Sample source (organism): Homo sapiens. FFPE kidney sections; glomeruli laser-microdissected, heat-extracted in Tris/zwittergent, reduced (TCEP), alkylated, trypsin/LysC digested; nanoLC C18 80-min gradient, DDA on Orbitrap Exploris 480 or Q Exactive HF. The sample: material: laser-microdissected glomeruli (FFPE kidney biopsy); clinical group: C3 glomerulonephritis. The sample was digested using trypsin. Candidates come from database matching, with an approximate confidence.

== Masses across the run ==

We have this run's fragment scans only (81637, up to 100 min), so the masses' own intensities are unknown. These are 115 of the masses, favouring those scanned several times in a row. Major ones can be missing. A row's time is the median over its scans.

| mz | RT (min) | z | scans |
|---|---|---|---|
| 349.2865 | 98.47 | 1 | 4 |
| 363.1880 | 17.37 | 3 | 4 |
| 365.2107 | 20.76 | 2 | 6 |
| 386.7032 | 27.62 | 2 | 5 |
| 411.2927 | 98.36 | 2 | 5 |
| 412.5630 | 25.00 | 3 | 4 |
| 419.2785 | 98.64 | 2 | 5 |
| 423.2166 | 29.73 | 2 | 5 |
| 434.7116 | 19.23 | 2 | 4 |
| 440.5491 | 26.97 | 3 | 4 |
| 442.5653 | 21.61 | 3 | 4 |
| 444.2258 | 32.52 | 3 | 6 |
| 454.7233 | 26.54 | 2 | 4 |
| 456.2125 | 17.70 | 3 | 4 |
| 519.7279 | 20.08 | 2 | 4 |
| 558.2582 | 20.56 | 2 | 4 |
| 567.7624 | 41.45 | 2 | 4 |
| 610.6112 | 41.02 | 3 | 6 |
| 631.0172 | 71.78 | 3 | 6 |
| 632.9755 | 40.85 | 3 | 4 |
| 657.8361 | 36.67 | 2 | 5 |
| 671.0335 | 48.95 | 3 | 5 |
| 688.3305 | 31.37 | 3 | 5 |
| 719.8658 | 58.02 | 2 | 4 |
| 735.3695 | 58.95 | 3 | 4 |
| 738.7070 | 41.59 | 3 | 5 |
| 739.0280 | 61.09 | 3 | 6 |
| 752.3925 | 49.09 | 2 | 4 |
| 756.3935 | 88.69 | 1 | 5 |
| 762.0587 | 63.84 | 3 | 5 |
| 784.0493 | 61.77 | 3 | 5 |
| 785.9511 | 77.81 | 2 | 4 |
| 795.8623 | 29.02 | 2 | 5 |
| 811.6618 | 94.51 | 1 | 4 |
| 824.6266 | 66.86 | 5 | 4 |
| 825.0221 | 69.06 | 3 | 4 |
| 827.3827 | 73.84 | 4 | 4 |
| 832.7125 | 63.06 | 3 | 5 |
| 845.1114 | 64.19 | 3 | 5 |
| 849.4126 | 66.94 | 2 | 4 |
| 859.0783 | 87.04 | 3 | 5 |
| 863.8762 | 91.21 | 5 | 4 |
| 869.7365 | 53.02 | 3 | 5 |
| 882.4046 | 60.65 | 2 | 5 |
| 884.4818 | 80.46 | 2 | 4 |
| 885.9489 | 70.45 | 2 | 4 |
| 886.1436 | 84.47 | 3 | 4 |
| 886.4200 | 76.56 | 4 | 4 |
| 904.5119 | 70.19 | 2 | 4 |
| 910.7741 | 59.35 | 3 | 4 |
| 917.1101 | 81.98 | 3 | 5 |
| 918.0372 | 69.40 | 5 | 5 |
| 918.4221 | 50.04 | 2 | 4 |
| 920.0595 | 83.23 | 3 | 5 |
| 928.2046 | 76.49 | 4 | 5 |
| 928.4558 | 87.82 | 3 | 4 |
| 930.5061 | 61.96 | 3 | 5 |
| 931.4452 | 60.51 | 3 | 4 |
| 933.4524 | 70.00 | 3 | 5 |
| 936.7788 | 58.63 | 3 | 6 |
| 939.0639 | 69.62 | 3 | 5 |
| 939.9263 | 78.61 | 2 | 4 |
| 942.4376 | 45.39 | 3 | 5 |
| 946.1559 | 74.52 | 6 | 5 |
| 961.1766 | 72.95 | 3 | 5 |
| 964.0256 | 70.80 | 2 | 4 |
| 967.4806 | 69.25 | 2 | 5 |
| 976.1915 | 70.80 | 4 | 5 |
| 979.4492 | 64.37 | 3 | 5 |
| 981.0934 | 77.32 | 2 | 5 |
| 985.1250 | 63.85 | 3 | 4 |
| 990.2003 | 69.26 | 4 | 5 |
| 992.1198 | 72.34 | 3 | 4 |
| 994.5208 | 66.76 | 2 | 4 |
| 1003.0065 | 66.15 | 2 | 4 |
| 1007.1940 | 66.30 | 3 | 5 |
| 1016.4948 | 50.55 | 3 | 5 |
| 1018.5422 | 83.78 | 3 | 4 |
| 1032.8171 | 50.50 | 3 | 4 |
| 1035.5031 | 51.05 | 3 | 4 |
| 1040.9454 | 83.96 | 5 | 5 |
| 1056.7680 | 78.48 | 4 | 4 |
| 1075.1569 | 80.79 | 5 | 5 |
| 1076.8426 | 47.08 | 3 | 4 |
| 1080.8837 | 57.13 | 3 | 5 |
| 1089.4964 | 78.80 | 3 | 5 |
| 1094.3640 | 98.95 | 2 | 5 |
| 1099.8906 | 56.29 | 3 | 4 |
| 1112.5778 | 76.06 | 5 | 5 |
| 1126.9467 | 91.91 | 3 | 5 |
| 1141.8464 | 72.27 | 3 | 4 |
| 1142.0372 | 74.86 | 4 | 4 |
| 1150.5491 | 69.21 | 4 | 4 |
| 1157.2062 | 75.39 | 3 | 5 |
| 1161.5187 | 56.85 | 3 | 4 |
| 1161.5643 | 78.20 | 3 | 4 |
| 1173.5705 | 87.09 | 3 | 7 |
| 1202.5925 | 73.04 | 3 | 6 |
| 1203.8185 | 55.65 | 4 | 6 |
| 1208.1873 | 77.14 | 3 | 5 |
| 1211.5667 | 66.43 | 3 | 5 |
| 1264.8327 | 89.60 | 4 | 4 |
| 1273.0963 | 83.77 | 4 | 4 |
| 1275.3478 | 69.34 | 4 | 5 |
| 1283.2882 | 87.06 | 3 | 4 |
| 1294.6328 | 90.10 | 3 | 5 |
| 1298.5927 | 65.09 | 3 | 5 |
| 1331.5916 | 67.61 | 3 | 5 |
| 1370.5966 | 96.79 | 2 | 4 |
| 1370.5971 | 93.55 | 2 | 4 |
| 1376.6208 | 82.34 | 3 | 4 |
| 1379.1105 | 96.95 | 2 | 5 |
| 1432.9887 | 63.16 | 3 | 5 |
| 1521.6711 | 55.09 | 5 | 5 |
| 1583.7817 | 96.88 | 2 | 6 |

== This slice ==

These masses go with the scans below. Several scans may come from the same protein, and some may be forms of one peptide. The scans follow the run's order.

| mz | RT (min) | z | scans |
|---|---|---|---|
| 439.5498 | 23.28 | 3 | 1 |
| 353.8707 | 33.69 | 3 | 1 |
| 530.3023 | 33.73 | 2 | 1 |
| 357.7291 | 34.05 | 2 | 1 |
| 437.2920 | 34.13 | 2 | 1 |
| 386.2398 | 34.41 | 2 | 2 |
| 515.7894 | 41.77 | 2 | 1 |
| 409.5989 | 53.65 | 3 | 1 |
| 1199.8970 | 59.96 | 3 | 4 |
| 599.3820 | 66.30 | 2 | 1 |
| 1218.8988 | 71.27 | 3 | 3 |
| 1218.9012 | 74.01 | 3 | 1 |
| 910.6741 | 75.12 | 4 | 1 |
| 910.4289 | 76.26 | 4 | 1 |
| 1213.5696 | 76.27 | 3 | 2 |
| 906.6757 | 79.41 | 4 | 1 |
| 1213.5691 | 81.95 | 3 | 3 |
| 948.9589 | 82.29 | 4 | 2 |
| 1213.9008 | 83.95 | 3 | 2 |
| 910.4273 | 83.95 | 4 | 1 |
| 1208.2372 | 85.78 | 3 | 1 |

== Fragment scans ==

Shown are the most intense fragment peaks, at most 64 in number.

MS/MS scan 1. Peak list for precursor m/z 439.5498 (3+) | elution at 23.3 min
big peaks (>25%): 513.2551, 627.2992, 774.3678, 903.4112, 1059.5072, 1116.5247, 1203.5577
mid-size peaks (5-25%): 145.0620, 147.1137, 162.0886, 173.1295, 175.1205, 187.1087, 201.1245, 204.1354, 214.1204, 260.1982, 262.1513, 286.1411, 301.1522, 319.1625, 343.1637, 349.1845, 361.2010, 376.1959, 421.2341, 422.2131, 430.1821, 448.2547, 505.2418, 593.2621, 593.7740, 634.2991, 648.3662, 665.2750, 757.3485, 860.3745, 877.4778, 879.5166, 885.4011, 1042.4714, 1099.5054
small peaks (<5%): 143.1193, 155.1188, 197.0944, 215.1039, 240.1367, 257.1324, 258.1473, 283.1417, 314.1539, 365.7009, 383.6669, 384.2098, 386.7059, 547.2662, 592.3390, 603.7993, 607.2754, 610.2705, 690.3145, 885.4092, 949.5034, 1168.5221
Fragment annotation: y(1) 175.1205, y(2) 262.1513, y(3) 376.1959, y(4) 513.2551, y(4)++ 257.1324, y(5) 627.2992, y(5)++ 314.1539, y(6) 774.3678, y(7) 903.4112, y(8) 1059.5072, y(9) 1116.5247, y(10) 1203.5577, b(2) 201.1245, b(3) 258.1473, y(5)-NH3 610.2705, y(6)-NH3 757.3485, y(7)-H2O 885.4011, y(8)-NH3 1042.4714, y(9)-NH3 1099.5054, y(10)-NH3++ 593.7740, b(3)-H2O 240.1367, a(2) 173.1295, internal-SG 145.0620, internal-GK(+27.99) 214.1204, internal-SGK(+27.99)-H2O 283.1417, internal-K(+27.99)E 286.1411, internal-SGK(+27.99) 301.1522, internal-GK(+27.99)E 343.1637
Peptide matches:
1) LSGK(+27.99)EFNHNSR	very likely
Source protein: Complement factor H-related protein 5 (CFHR5, Q9BXR6)

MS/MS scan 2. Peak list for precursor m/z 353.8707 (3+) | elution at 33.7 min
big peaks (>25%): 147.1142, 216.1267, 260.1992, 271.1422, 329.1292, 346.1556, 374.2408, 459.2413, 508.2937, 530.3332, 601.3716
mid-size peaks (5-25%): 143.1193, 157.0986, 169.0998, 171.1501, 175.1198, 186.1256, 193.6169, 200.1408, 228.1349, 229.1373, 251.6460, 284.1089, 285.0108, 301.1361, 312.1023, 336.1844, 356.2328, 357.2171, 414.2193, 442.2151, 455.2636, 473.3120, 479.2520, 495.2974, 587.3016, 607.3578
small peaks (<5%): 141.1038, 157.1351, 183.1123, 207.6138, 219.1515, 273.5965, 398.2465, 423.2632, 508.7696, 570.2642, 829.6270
Fragment annotation: y(1) 147.1142, y(2) 260.1992, y(3) 374.2408, y(4) 473.3120, y(5) 530.3332, y(6) 601.3716, b(2) 346.1556, b(3) 459.2413, b(5) 587.3016, y(3)-H2O 356.2328, y(3)-NH3 357.2171, b(2)-NH3 329.1292, b(3)-NH3 442.2151, internal-GV 157.0986, internal-NI-CO 200.1408, internal-NI 228.1349, internal-GVN 271.1422
Peptide matches:
1) (+57.02)-C(+57.02)KIAGVNIK	likely
2) C(+57.02)K(+57.02)IAGVNIK	long shot
Too few site-determining ions to place the modification firmly.
Source protein: Complement factor H-related protein 5 (CFHR5, Q9BXR6), if the peptide is right

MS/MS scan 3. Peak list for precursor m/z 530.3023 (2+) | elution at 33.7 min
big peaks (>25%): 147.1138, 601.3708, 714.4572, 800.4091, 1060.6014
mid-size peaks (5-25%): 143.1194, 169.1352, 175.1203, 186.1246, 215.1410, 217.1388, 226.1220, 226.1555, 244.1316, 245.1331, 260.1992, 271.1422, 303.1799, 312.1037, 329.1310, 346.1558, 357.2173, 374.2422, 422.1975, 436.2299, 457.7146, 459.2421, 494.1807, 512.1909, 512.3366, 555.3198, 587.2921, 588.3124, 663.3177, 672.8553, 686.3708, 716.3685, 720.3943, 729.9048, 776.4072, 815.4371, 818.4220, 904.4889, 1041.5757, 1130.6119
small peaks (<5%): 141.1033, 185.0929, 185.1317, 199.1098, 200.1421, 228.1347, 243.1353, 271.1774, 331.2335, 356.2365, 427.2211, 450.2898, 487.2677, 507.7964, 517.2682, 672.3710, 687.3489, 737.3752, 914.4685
Fragment annotation: y(1) 147.1138, y(2) 260.1992, y(3) 374.2422, y(6) 601.3708, y(7) 714.4572, b(2) 346.1558, b(3) 459.2421, b(6) 686.3708, b(7) 800.4091, y(3)-NH3 357.2173, b(2)-NH3 329.1310, internal-AGV 228.1347, internal-GVN 271.1422
Peptide matches:
1) (+57.02)-C(+57.02)KIAGVNIK	long shot
2) C(+57.02)K(+57.02)IAGVNIK	long shot
Too few site-determining ions to place the modification firmly.
Source protein: Complement factor H-related protein 5 (CFHR5, Q9BXR6), if the peptide is right

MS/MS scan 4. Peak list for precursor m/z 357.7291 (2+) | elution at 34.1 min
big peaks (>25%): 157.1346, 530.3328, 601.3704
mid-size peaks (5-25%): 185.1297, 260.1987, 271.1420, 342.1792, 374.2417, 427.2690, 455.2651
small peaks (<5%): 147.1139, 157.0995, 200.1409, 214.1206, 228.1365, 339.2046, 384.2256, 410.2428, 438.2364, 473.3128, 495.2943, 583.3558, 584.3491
Fragment annotation: y(1) 147.1139, y(2) 260.1987, y(3) 374.2417, y(4) 473.3128, y(5) 530.3328, y(6) 601.3704, b(2) 185.1297, b(5) 455.2651, y(6)-NH3 584.3491, b(5)-NH3 438.2364, a(2) 157.1346, a(5) 427.2690, internal-GV 157.0995, internal-NI-CO 200.1409, internal-VN 214.1206, internal-NI 228.1365, internal-GVN 271.1420, internal-AGVN 342.1792, internal-GVNI 384.2256
Peptide matches:
1) IAGVNIK	near certain
Source protein: Complement factor H-related protein 5 (CFHR5, Q9BXR6)

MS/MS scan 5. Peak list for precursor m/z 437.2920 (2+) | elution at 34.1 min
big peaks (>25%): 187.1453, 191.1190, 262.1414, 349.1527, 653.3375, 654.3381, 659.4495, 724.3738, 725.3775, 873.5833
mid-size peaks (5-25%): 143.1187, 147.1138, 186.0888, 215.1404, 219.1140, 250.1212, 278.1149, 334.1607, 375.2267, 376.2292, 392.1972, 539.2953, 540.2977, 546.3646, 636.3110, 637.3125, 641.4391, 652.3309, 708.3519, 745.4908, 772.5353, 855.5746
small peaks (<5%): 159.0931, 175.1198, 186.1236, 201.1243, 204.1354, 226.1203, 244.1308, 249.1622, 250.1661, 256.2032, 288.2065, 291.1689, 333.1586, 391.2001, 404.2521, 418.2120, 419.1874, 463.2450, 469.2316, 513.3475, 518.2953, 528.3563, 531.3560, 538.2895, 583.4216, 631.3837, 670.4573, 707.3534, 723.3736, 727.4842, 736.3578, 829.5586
Fragment annotation: y(1) 147.1138, y(2) 204.1354, y(3) 291.1689, y(4) 404.2521, y(5) 546.3646, y(6) 659.4495, y(7) 772.5353, b(2) 215.1404, b(5) 583.4216, b(6) 670.4573, y(2)-H2O 186.1236, y(5)-H2O 528.3563, y(6)-H2O 641.4391, a(2) 187.1453, precursor 873.5833
Peptide matches:
1) TLLK(+14.02)LSGK	very likely
Source protein: Complement factor H-related protein 5 (CFHR5, Q9BXR6)

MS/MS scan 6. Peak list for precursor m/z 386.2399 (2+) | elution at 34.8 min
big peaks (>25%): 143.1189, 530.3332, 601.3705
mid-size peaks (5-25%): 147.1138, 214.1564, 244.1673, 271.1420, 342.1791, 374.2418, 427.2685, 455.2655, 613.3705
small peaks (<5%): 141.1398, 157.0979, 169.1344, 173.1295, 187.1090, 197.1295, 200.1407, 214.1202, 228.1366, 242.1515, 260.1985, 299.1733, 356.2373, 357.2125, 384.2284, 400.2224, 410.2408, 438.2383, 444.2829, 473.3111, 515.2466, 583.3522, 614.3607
Compared with scan 4, this peptide measures about 57.02 Da heavier. The peaks in common include that scan's y(1), y(2), y(3), y(4), y(5) and y(6). Moved by the same mass: scan 4's b(2) to 242.1515.
Fragment annotation: y(1) 147.1138, y(2) 260.1985, y(3) 374.2418, y(4) 473.3111, y(5) 530.3332, y(6) 601.3705, b(2) 242.1515, b(3) 299.1733, y(3)-NH3 357.2125, a(1) 143.1189, a(2) 214.1564, internal-GV 157.0979, internal-NI-CO 200.1407, internal-VN 214.1202, internal-NI 228.1366, internal-GVN 271.1420, internal-AGVN 342.1791, internal-GVNI 384.2284
Peptide matches:
1) (+57.02)-IAGVNIK	very likely
Source protein: Complement factor H-related protein 5 (CFHR5, Q9BXR6)

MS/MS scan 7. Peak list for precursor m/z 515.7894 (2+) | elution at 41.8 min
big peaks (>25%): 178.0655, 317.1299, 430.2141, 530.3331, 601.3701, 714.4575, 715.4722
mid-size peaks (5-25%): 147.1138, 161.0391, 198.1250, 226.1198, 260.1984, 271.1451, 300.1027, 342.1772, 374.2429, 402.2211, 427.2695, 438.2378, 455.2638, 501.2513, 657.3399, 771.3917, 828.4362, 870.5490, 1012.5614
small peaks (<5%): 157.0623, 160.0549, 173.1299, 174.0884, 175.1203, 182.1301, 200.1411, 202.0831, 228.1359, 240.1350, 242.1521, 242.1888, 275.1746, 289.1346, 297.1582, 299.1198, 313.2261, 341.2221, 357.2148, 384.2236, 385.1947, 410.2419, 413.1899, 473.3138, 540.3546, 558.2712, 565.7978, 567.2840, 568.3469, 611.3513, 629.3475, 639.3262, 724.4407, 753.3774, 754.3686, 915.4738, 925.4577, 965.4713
Compared with scan 6, the neutral mass is about 259.10 Da heavier. Shared peaks include that scan's y(1), y(2), y(3), y(4), y(5) and y(6). Shifted by that mass: scan 6's b(2) to 501.2513 (b(4) here), b(3) to 558.2712 (b(5) here).
Fragment annotation: y(1) 147.1138, y(2) 260.1984, y(3) 374.2429, y(4) 473.3138, y(5) 530.3331, y(6) 601.3701, y(7) 714.4575, y(8) 870.5490, b(2) 317.1299, b(3) 430.2141, b(4) 501.2513, b(5) 558.2712, b(6) 657.3399, b(7) 771.3917, y(2)-H2O 242.1888, y(3)-NH3 357.2148, y(8)-NH3++ 427.2695, b(2)-H2O 299.1198, b(2)-NH3 300.1027, b(3)-NH3 413.1899, b(6)-H2O 639.3262, b(7)-H2O 753.3774, b(7)-NH3 754.3686, a(2) 289.1346, a(3) 402.2211, a(6) 629.3475, internal-NI-CO 200.1411, internal-NI 228.1359, internal-IAG 242.1521, internal-K(+27.99)IA 341.2221, internal-AGVN 342.1772, internal-GVNI 384.2236
Peptide matches:
1) C(+57.02)K(+27.99)IAGVNIK	very likely
Source protein: Complement factor H-related protein 5 (CFHR5, Q9BXR6)

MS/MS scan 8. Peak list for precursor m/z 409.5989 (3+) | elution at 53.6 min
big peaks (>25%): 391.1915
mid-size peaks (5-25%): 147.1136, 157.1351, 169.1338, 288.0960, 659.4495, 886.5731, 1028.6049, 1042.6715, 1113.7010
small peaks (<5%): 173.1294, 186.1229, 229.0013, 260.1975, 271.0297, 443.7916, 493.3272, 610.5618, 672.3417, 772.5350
Against scan 4, this peptide measures about 512.33 Da heavier. Shared peaks include that scan's y(1) and y(2). Shifted by that mass: scan 4's y(3) to 886.5731 (y(7) here), y(5) to 1042.6715 (y(9) here), y(6) to 1113.7010 (y(10) here).
Fragment annotation: y(1) 147.1136, y(2) 260.1975, y(5) 659.4495, y(6) 772.5350, y(7) 886.5731, y(7)++ 443.7916, y(8)++ 493.3272, y(9) 1042.6715, y(10) 1113.7010, a(2) 157.1351
Peptide matches:
1) IAGVNIK(+57.02)TLLK	likely
Source protein: Complement factor H-related protein 5 (CFHR5, Q9BXR6), if the peptide is right

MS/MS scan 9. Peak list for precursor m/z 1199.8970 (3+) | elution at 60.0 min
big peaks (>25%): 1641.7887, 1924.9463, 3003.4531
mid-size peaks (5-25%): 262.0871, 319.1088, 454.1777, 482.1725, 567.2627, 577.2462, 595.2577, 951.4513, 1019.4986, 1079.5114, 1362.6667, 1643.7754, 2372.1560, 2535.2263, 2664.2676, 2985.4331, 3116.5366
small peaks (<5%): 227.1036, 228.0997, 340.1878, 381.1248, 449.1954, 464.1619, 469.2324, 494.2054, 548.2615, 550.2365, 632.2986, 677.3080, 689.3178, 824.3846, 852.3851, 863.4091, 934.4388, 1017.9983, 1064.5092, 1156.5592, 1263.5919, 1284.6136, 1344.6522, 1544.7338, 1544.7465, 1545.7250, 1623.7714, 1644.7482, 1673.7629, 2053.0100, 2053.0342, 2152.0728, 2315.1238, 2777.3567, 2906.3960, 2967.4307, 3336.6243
Fragment annotation: y(3) 449.1954, y(4) 548.2615, y(5) 677.3080, y(7) 863.4091, y(9) 1019.4986, y(10) 1156.5592, y(11) 1284.6136, y(13) 1544.7338, y(14) 1641.7887, y(17) 1924.9463, y(18) 2053.0100, y(19) 2152.0728, y(20) 2315.1238, y(21) 2372.1560, y(22) 2535.2263, y(23) 2664.2676, y(24) 2777.3567, y(25) 2906.3960, y(26) 3003.4531, y(27) 3116.5366, y(29) 3336.6243, b(2) 262.0871, b(3) 319.1088, b(4) 482.1725, b(5) 595.2577, b(8) 934.4388, b(14) 1673.7629, y(14)-H2O 1623.7714, y(18)-H2O++ 1017.9983, y(26)-H2O 2985.4331, b(4)-H2O 464.1619, b(5)-H2O 577.2462, a(4) 454.1777, a(5) 567.2627, internal-PE 227.1036, internal-IPE 340.1878, internal-C(+57.02)GY 381.1248, internal-PELE 469.2324, internal-PELEY 632.2986, internal-PELEYG 689.3178
Peptide matches:
1) TC(+57.02)GYIPELEYGYVQPSVPPYQHGVSVEVNC(+57.02)R	near certain
Source protein: Complement factor H-related protein 5 (CFHR5, Q9BXR6)

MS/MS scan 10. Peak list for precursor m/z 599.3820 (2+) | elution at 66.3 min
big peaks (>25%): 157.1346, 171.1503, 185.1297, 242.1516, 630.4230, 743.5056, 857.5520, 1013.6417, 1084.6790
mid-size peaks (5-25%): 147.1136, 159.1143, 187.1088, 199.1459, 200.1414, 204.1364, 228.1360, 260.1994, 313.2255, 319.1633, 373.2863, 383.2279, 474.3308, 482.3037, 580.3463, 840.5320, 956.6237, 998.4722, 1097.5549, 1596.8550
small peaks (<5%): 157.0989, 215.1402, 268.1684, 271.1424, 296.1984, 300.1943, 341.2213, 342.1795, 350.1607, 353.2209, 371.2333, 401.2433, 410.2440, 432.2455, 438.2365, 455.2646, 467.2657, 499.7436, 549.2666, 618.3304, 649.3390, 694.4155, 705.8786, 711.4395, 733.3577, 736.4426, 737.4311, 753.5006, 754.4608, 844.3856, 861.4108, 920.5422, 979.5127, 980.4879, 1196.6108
Relative to scan 6, the neutral mass is about 426.28 Da heavier. Recurring here: scan 6's y(1) and y(2). Shifted by that mass: scan 6's y(5) to 956.6237 (y(8) here).
Fragment annotation: y(1) 147.1136, y(2) 260.1994, y(3) 373.2863, y(4) 474.3308, y(5) 630.4230, y(6) 743.5056, y(7) 857.5520, y(8) 956.6237, y(9) 1013.6417, y(10) 1084.6790, b(2) 185.1297, b(3) 242.1516, b(4) 341.2213, b(5) 455.2646, y(7)-NH3 840.5320, b(5)-NH3 438.2365, a(2) 157.1346, a(4) 313.2255, internal-GV 157.0989, internal-NI-CO 200.1414, internal-TL 215.1402, internal-NI 228.1360, internal-GVN 271.1424, internal-AGVN 342.1795, internal-IK(+27.99)T-H2O 353.2209, internal-IK(+27.99)T 371.2333
Peptide matches:
1) IAGVNIK(+27.99)TLLK	very likely
Source protein: Complement factor H-related protein 5 (CFHR5, Q9BXR6)

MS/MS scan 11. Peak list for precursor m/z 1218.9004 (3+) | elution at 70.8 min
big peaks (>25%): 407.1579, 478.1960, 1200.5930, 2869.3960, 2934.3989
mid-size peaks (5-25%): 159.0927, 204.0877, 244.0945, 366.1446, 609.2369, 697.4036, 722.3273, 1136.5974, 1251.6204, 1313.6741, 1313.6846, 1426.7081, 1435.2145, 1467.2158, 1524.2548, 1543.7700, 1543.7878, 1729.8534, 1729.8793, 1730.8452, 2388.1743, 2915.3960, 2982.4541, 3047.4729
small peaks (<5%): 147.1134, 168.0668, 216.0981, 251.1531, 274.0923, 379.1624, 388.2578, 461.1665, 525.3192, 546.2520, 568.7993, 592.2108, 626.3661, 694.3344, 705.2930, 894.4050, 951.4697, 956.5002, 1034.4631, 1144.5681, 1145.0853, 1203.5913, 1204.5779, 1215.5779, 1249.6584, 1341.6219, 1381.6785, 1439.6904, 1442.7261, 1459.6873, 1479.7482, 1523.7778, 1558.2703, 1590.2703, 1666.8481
Fragment annotation: y(1) 147.1134, y(3) 388.2578, y(4) 525.3192, y(5) 626.3661, y(6) 697.4036, y(8) 956.5002, y(10) 1200.5930, y(11) 1313.6741, y(12) 1442.7261, y(13) 1543.7700, y(14) 1729.8534, y(20) 2388.1743, y(23)++ 1381.6785, y(25)++ 1467.2158, b(2) 244.0945, b(3) 407.1579, b(4) 478.1960, b(5) 609.2369, b(6) 722.3273, y(10)-CH4SO 1136.5974, y(25)-CH4SO 2869.3960, y(25)-H2O 2915.3960, b(4)-NH3 461.1665, b(5)-NH3 592.2108, b(6)-NH3 705.2930, a(2) 216.0981, a(3) 379.1624, imm(W) 159.0927, y(14) 13C 1730.8452
Peptide matches:
1) NEYAMIGNNM(+15.99)ITC(+57.02)INGIWTELPM(+15.99)C(+57.02)VATHQLK	near certain
Source protein: Complement factor H-related protein 5 (CFHR5, Q9BXR6)

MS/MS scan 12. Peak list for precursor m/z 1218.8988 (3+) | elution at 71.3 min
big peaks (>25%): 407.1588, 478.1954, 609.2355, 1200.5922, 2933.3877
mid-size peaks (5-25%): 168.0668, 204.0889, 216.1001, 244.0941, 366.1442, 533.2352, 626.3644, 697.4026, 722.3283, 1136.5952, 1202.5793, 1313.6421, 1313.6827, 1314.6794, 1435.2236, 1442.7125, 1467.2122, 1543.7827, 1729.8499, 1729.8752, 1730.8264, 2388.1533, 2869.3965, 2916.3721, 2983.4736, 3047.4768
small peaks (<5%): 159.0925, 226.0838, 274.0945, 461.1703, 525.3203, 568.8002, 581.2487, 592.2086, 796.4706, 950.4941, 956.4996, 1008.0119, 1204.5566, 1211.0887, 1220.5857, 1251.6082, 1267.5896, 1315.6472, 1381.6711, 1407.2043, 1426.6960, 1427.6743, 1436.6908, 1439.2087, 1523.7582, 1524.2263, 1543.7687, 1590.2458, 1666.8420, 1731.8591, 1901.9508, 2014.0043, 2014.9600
The same precursor as scan 11 and at about the same time. Shared peaks include that scan's y(10), y(11), y(12), y(13), y(14), y(20), y(23)++ and y(25)++.
Fragment annotation: y(4) 525.3203, y(5) 626.3644, y(6) 697.4026, y(7) 796.4706, y(8) 956.4996, y(10) 1200.5922, y(11) 1313.6827, y(12) 1442.7125, y(13) 1543.7687, y(14) 1729.8499, y(16)++ 950.4941, y(17) 2014.0043, y(20) 2388.1533, y(23)++ 1381.6711, y(25) 2933.3877, y(25)++ 1467.2122, y(26)++ 1523.7582, b(2) 244.0941, b(3) 407.1588, b(4) 478.1954, b(5) 609.2355, b(6) 722.3283, y(10)-CH4SO 1136.5952, y(22)-H2O++ 1315.6472, y(25)-CH4SO 2869.3965, y(25)-NH3 2916.3721, b(2)-H2O 226.0838, b(4)-NH3 461.1703, b(5)-NH3 592.2086, a(2) 216.1001, imm(W) 159.0925, y(11) 13C 1314.6794
Peptide matches:
1) NEYAMIGNNM(+15.99)ITC(+57.02)INGIWTELPM(+15.99)C(+57.02)VATHQLK	near certain
Source protein: Complement factor H-related protein 5 (CFHR5, Q9BXR6)

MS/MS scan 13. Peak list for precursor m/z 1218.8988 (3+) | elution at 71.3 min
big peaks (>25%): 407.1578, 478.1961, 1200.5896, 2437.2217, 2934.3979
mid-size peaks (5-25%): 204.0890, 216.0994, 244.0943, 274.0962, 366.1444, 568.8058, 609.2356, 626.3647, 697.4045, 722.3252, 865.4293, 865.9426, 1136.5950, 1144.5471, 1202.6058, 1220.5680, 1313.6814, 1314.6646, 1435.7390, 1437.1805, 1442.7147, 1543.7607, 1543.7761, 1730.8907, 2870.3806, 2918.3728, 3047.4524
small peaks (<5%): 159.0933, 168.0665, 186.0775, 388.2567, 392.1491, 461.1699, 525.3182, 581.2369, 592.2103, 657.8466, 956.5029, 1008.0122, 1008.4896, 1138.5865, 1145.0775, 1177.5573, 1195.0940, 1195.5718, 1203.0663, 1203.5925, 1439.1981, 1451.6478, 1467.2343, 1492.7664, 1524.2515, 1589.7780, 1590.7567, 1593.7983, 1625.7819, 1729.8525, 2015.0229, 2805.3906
The same precursor as scan 12 and at about the same time. Shared peaks include that scan's y(5), y(6), y(8), y(10), y(11), y(12), y(13) and y(14).
Fragment annotation: y(3) 388.2567, y(4) 525.3182, y(5) 626.3647, y(6) 697.4045, y(8) 956.5029, y(10) 1200.5896, y(11) 1313.6814, y(12) 1442.7147, y(13) 1543.7607, y(14) 1729.8525, y(14)++ 865.4293, b(2) 244.0943, b(3) 407.1578, b(4) 478.1961, b(5) 609.2356, b(6) 722.3252, y(10)-CH4SO 1136.5950, b(4)-NH3 461.1699, b(5)-NH3 592.2103, a(2) 216.0994, imm(W) 159.0933
Peptide matches:
1) NEYAMIGNNM(+15.99)ITC(+57.02)INGIWTELPM(+15.99)C(+57.02)VATHQLK	near certain
Source protein: Complement factor H-related protein 5 (CFHR5, Q9BXR6)

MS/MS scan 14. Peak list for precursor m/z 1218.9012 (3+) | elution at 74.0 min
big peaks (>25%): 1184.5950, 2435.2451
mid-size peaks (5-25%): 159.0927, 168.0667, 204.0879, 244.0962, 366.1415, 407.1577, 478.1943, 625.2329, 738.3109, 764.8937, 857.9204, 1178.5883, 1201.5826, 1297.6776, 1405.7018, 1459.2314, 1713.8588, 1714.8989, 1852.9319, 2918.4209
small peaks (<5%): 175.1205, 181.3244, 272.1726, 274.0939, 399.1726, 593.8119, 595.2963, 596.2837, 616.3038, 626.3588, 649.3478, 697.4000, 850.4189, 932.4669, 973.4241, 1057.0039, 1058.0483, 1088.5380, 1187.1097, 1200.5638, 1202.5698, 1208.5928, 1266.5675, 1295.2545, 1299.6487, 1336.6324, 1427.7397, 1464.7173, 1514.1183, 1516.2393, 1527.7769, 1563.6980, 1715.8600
Same precursor as scan 11, but 3 min later. A modification may sit on another residue here, which would move the fragments between the two sites. Recurring here: scan 11's b(2), b(3), b(4), y(5) and y(6).
Fragment annotation: y(5) 626.3588, y(6) 697.4000, y(10) 1184.5950, y(11) 1297.6776, y(11)++ 649.3478, y(13) 1527.7769, y(14) 1713.8588, b(2) 244.0962, b(3) 407.1577, b(4) 478.1943, b(5) 625.2329, b(6) 738.3109, imm(W) 159.0927
Peptide matches:
1) NEYAM(+15.99)IGNNM(+15.99)ITC(+57.02)INGIWTELPMC(+57.02)VATHQLK	very likely
Source protein: Complement factor H-related protein 5 (CFHR5, Q9BXR6)

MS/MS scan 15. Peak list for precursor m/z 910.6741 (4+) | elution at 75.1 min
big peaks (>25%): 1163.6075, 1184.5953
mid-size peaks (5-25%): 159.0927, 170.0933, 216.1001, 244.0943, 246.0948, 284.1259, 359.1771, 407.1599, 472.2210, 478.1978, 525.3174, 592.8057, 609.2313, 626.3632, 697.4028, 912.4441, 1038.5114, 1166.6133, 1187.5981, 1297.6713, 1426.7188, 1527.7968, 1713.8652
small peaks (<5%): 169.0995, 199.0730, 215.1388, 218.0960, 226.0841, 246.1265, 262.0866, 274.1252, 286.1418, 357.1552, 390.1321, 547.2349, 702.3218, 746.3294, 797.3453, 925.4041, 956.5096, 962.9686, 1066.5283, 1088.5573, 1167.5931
Compared with scan 12, this peptide measures about 15.01 Da lighter. Shared peaks include that scan's b(2), b(3), b(4), b(5), y(4), y(5), y(6) and y(8).
Fragment annotation: y(4) 525.3174, y(5) 626.3632, y(6) 697.4028, y(8) 956.5096, y(10) 1184.5953, y(10)++ 592.8057, y(11) 1297.6713, y(12) 1426.7188, y(13) 1527.7968, y(14) 1713.8652, b(2) 244.0943, b(3) 407.1599, b(4) 478.1978, b(5) 609.2313, y(10)-NH3 1167.5931, b(2)-H2O 226.0841, b(3)-NH3 390.1321, a(2) 216.1001, internal-IT 215.1388, internal-C(+57.02)I-CO 246.1265, internal-NM(+15.99) 262.0866, internal-C(+57.02)I 274.1252, internal-IN(+0.98)G 286.1418, internal-N(+0.98)GIW 472.2210, imm(W) 159.0927
Peptide matches:
1) NEYAMIGNNM(+15.99)ITC(+57.02)IN(+0.98)GIWTELPMC(+57.02)VATHQLK	toss-up
2) NEYAMIGNN(+0.98)M(+15.99)ITC(+57.02)INGIWTELPMC(+57.02)VATHQLK	long shot
3) NEYAMIGN(+0.98)NM(+15.99)ITC(+57.02)INGIWTELPMC(+57.02)VATHQLK	long shot
Source protein: Complement factor H-related protein 5 (CFHR5, Q9BXR6)

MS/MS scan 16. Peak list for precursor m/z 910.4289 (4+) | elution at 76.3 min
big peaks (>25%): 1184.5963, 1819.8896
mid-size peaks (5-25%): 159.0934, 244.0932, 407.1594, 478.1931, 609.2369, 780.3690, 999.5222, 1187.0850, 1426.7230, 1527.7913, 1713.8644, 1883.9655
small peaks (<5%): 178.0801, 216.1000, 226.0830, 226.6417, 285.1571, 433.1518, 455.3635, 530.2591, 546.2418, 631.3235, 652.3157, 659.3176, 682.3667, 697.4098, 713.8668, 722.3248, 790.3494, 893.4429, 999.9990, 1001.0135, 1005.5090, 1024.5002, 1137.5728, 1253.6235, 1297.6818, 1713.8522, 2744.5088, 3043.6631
Compared with scan 12, this peptide measures about 15.99 Da lighter. Recurring here: that scan's b(2), b(3), b(4), b(5), b(6) and y(6). Moved by the same mass: scan 12's y(10) to 1184.5963, y(11) to 1297.6818, y(12) to 1426.7230, y(13) to 1527.7913, y(14) to 1713.8522.
Fragment annotation: y(6) 697.4098, y(10) 1184.5963, y(11) 1297.6818, y(12) 1426.7230, y(12)++ 713.8668, y(13) 1527.7913, y(14) 1713.8522, y(16) 1883.9655, y(17)++ 999.5222, b(2) 244.0932, b(3) 407.1594, b(4) 478.1931, b(5) 609.2369, b(6) 722.3248, b(2)-H2O 226.0830, a(2) 216.1000, internal-IGN 285.1571, internal-GNNM(+15.99) 433.1518, imm(W) 159.0934
Peptide matches:
1) NEYAMIGNNM(+15.99)ITC(+57.02)INGIWTELPMC(+57.02)VATHQLK	very likely
Source protein: Complement factor H-related protein 5 (CFHR5, Q9BXR6)

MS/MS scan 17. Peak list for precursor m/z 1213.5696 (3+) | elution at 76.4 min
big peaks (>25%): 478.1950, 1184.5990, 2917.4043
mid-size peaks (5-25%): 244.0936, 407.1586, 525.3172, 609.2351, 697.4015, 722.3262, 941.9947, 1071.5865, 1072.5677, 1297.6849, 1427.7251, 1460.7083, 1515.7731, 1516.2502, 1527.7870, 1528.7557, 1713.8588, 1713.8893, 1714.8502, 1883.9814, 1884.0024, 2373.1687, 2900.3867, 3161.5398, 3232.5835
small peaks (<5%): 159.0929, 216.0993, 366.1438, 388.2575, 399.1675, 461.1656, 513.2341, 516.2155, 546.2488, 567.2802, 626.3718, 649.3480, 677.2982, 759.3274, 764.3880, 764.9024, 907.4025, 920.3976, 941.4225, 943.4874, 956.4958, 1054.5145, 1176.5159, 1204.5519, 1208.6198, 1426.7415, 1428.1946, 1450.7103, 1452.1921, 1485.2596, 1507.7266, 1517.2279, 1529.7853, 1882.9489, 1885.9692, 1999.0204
Same neutral mass as scan 16, in a different charge state and at about the same time. The peaks in common include that scan's b(6), y(6), y(10), y(11), y(12), y(13), y(14) and y(16).
Fragment annotation: y(3) 388.2575, y(4) 525.3172, y(5) 626.3718, y(6) 697.4015, y(8) 956.4958, y(10) 1184.5990, y(11) 1297.6849, y(11)++ 649.3480, y(12) 1426.7415, y(13) 1527.7870, y(13)++ 764.3880, y(14) 1713.8588, y(16) 1883.9814, y(25) 2917.4043, y(26)++ 1515.7731, y(27) 3161.5398, y(28) 3232.5835, b(2) 244.0936, b(3) 407.1586, b(4) 478.1950, b(5) 609.2351, b(6) 722.3262, y(25)-NH3 2900.3867, y(25)-NH3++ 1450.7103, b(4)-NH3 461.1656, a(2) 216.0993, imm(W) 159.0929
Peptide matches:
1) NEYAMIGNNM(+15.99)ITC(+57.02)INGIWTELPMC(+57.02)VATHQLK	near certain
Source protein: Complement factor H-related protein 5 (CFHR5, Q9BXR6)

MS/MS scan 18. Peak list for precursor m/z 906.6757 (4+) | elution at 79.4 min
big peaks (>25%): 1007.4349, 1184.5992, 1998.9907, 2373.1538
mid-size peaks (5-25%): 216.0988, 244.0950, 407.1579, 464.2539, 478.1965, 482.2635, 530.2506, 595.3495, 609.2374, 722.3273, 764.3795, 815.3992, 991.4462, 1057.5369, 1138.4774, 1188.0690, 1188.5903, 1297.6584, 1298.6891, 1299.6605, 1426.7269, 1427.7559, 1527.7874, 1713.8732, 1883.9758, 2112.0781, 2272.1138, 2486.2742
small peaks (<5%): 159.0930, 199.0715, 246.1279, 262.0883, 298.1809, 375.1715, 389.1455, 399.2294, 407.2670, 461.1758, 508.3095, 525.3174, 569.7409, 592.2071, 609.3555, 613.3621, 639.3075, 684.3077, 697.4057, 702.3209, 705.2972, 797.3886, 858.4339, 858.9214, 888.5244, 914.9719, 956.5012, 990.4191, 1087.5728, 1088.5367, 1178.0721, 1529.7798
Relative to scan 16, the neutral mass is about 15.01 Da lighter. Recurring here: scan 16's b(5), b(6), y(6), y(10), y(12), y(13), y(14) and y(16).
Fragment annotation: y(4) 525.3174, y(6) 697.4057, y(8) 956.5012, y(10) 1184.5992, y(12) 1426.7269, y(13) 1527.7874, y(13)++ 764.3795, y(14) 1713.8732, y(16) 1883.9758, y(17) 1998.9907, y(18) 2112.0781, y(19) 2272.1138, y(20) 2373.1538, y(21) 2486.2742, b(2) 244.0950, b(3) 407.1579, b(4) 478.1965, b(5) 609.2374, b(6) 722.3273, b(9) 1007.4349, b(10) 1138.4774, y(20)-H2O++ 1178.0721, b(3)-H2O 389.1455, b(4)-NH3 461.1758, b(5)-NH3 592.2071, b(6)-NH3 705.2972, b(9)-NH3 990.4191, a(2) 216.0988, internal-TC(+57.02) 262.0883, internal-ITC(+57.02) 375.1715, internal-IN(+0.98)GI 399.2294, imm(W) 159.0930
Peptide matches:
1) NEYAMIGNNMITC(+57.02)IN(+0.98)GIWTELPMC(+57.02)VATHQLK	very likely
Source protein: Complement factor H-related protein 5 (CFHR5, Q9BXR6)

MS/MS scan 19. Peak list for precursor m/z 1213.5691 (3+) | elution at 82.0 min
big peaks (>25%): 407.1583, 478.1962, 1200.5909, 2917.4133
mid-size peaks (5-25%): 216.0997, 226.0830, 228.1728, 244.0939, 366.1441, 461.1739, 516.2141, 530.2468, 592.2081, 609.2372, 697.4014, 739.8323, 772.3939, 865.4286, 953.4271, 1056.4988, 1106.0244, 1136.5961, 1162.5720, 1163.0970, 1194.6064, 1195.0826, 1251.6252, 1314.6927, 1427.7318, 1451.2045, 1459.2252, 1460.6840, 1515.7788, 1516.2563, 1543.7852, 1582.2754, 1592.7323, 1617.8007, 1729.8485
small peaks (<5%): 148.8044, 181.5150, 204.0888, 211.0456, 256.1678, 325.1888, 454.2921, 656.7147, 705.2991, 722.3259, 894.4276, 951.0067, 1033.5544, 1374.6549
The same neutral mass as scan 16, at another charge, but 6 min later. A modification may sit on another residue here, which would move the fragments between the two sites. The peaks in common include that scan's b(2), b(3), b(4), b(5), b(6) and y(6).
Fragment annotation: y(6) 697.4014, y(10) 1200.5909, y(13)++ 772.3939, y(14) 1729.8485, y(14)++ 865.4286, y(25) 2917.4133, b(2) 244.0939, b(3) 407.1583, b(4) 478.1962, b(5) 609.2372, b(6) 722.3259, y(10)-CH4SO 1136.5961, b(2)-H2O 226.0830, b(4)-NH3 461.1739, b(5)-NH3 592.2081, b(6)-NH3 705.2991, a(2) 216.0997
Peptide matches:
1) NEYAMIGNNMITC(+57.02)INGIWTELPM(+15.99)C(+57.02)VATHQLK	very likely
Source protein: Complement factor H-related protein 5 (CFHR5, Q9BXR6)

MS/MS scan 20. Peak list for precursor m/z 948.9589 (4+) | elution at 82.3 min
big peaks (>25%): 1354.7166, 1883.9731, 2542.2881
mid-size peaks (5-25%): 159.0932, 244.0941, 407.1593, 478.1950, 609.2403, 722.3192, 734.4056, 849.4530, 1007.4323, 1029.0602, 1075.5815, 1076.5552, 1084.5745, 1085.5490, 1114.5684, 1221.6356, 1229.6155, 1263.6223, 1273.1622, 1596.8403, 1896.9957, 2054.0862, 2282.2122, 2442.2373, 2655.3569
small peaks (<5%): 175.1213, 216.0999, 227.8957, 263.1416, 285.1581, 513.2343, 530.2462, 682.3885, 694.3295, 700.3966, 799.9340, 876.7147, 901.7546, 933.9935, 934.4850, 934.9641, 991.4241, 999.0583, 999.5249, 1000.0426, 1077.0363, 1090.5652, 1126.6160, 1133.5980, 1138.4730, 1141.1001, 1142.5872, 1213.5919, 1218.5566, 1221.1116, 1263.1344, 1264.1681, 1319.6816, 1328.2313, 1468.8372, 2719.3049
Against scan 14, this peptide measures about 138.12 Da heavier. The peaks in common include scan 14's b(2), b(3) and b(4).
Fragment annotation: y(1) 175.1213, y(9) 1126.6160, y(11) 1354.7166, y(12)++ 734.4056, y(13) 1596.8403, y(14)++ 849.4530, y(15) 1883.9731, y(17) 2054.0862, y(18)++ 1084.5745, y(19)++ 1141.1001, y(20)++ 1221.1116, y(21) 2542.2881, y(22) 2655.3569, b(2) 244.0941, b(3) 407.1593, b(4) 478.1950, b(5) 609.2403, b(6) 722.3192, b(9) 1007.4323, b(10) 1138.4730, y(15)-NH3++ 933.9935, y(21)-NH3++ 1263.1344, y(22)-NH3++ 1319.6816, a(2) 216.0999, a(6) 694.3295, internal-IGN 285.1581, imm(W) 159.0932
Peptide matches:
1) NEYAMIGNNMITC(+57.02)INGIWTELPMC(+57.02)VATHQLK(+14.02)R	likely
Source protein: Complement factor H-related protein 5 (CFHR5, Q9BXR6), if the peptide is right

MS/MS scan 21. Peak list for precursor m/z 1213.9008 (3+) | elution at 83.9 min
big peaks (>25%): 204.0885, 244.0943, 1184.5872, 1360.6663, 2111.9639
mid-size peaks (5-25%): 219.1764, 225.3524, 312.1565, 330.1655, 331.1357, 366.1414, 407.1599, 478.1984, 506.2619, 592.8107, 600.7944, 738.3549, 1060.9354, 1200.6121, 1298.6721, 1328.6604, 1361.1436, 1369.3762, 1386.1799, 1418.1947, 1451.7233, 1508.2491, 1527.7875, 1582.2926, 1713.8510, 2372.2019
Fragment annotation: y(10) 1184.5872, y(10)++ 592.8107, y(13) 1527.7875, y(14) 1713.8510, y(25)++ 1451.7233, y(26)++ 1508.2491, b(2) 244.0943, b(3) 407.1599, b(4) 478.1984
Peptide matches:
1) NEYAM(+15.99)IGNNMITC(+57.02)IN(+0.98)GIWTELPMC(+57.02)VATHQLK	long shot
2) NEYAM(+15.99)IGN(+0.98)NMITC(+57.02)INGIWTELPMC(+57.02)VATHQLK	long shot
3) NEYAM(+15.99)IGNN(+0.98)MITC(+57.02)INGIWTELPMC(+57.02)VATHQLK	long shot
Source protein: Complement factor H-related protein 5 (CFHR5, Q9BXR6), if the peptide is right

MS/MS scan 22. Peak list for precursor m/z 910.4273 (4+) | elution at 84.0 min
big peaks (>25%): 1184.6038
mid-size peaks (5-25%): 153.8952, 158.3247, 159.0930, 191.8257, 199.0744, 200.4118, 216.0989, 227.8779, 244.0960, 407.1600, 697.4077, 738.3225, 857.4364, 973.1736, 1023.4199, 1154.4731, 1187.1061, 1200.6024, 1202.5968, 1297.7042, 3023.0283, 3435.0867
The same neutral mass as scan 19, in a different charge state, but 2 min later. A modification may sit on another residue here, which would move the fragments between the two sites. Recurring here: that scan's b(2), b(3) and y(6).
Fragment annotation: y(6) 697.4077, y(10) 1184.6038, y(14)++ 857.4364, b(2) 244.0960, b(3) 407.1600, b(6) 738.3225, b(10) 1154.4731, a(2) 216.0989, imm(W) 159.0930
Peptide matches:
1) NEYAM(+15.99)IGNNMITC(+57.02)INGIWTELPMC(+57.02)VATHQLK	likely
2) NEYAMIGNNM(+15.99)ITC(+57.02)INGIWTELPMC(+57.02)VATHQLK	long shot
Too few site-determining ions to place the modification firmly.
Source protein: Complement factor H-related protein 5 (CFHR5, Q9BXR6)

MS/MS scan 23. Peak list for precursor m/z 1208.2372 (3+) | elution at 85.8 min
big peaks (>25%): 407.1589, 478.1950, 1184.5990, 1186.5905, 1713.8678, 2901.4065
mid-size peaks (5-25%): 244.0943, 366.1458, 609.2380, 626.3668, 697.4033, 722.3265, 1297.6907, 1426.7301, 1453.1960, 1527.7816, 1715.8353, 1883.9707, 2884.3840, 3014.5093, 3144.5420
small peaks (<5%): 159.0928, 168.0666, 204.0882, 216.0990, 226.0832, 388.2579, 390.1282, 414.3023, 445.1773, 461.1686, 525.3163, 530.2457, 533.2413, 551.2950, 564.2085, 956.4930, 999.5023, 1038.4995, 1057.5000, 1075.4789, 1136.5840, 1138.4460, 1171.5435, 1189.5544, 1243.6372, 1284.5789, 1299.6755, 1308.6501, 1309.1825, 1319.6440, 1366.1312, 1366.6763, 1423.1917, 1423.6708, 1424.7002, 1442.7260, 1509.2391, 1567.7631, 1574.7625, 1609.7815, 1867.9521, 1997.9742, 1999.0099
Against scan 18, this peptide measures about 0.98 Da lighter. The peaks in common include that scan's y(4), y(6), y(8), y(10), y(12), y(13), y(14) and y(16). Moved by the same mass: scan 18's y(17) to 1997.9742.
Fragment annotation: y(3) 388.2579, y(4) 525.3163, y(5) 626.3668, y(6) 697.4033, y(8) 956.4930, y(10) 1184.5990, y(11) 1297.6907, y(12) 1426.7301, y(13) 1527.7816, y(14) 1713.8678, y(16) 1883.9707, y(17) 1997.9742, y(17)++ 999.5023, y(20)++ 1186.5905, y(22)++ 1308.6501, y(25) 2901.4065, y(26) 3014.5093, b(2) 244.0943, b(3) 407.1589, b(4) 478.1950, b(5) 609.2380, b(6) 722.3265, y(25)-NH3 2884.3840, b(2)-H2O 226.0832, b(3)-NH3 390.1282, b(4)-NH3 461.1686, a(2) 216.0990, imm(W) 159.0928
Peptide matches:
1) NEYAMIGNNMITC(+57.02)INGIWTELPMC(+57.02)VATHQLK	near certain
Source protein: Complement factor H-related protein 5 (CFHR5, Q9BXR6)

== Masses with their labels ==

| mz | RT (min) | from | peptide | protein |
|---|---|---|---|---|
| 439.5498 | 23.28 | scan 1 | LSGK(+27.99)EFNHNSR | CFHR5 |
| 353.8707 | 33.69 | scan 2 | (+57.02)-C(+57.02)KIAGVNIK (uncertain) | CFHR5, if the peptide is right |
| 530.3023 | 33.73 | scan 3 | (+57.02)-C(+57.02)KIAGVNIK (only a guess) | CFHR5, if the peptide is right |
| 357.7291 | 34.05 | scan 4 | IAGVNIK | CFHR5 |
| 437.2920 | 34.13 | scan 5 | TLLK(+14.02)LSGK | CFHR5 |
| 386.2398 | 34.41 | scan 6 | (+57.02)-IAGVNIK | CFHR5 |
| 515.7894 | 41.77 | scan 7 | C(+57.02)K(+27.99)IAGVNIK | CFHR5 |
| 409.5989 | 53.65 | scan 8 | IAGVNIK(+57.02)TLLK (uncertain) | CFHR5, if the peptide is right |
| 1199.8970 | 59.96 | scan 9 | TC(+57.02)GYIPELEYGYVQPSVPPYQHGVSVEVNC(+57.02)R | CFHR5 |
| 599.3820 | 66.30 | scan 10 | IAGVNIK(+27.99)TLLK | CFHR5 |
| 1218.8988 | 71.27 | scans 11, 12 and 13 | NEYAMIGNNM(+15.99)ITC(+57.02)INGIWTELPM(+15.99)C(+57.02)VATHQLK | CFHR5 |
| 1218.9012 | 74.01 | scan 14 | NEYAM(+15.99)IGNNM(+15.99)ITC(+57.02)INGIWTELPMC(+57.02)VATHQLK | CFHR5 |
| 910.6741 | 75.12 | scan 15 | NEYAMIGNNM(+15.99)ITC(+57.02)IN(+0.98)GIWTELPMC(+57.02)VATHQLK (uncertain) | CFHR5 |
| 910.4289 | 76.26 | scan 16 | NEYAMIGNNM(+15.99)ITC(+57.02)INGIWTELPMC(+57.02)VATHQLK | CFHR5 |
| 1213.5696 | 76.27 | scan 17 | NEYAMIGNNM(+15.99)ITC(+57.02)INGIWTELPMC(+57.02)VATHQLK | CFHR5 |
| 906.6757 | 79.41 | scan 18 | NEYAMIGNNMITC(+57.02)IN(+0.98)GIWTELPMC(+57.02)VATHQLK | CFHR5 |
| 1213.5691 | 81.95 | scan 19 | NEYAMIGNNMITC(+57.02)INGIWTELPM(+15.99)C(+57.02)VATHQLK | CFHR5 |
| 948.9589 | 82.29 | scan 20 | NEYAMIGNNMITC(+57.02)INGIWTELPMC(+57.02)VATHQLK(+14.02)R (uncertain) | CFHR5, if the peptide is right |
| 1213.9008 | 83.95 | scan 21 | NEYAM(+15.99)IGNNMITC(+57.02)IN(+0.98)GIWTELPMC(+57.02)VATHQLK (only a guess) | CFHR5, if the peptide is right |
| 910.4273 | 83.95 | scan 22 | NEYAM(+15.99)IGNNMITC(+57.02)INGIWTELPMC(+57.02)VATHQLK (site uncertain) | CFHR5 |
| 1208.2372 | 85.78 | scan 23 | NEYAMIGNNMITC(+57.02)INGIWTELPMC(+57.02)VATHQLK | CFHR5 |

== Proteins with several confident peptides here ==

- Scans 1, 4, 5, 6, 7, 9, 10, 11, 12, 13, 14, 15, 16, 17, 18, 19, 22 and 23: 7 peptides of Complement factor H-related protein 5 (CFHR5, Q9BXR6). These scans cover residues 268-329 and 331-354 of its 569 residues. Scans 2, 3, 8, 20 and 21 may belong here too.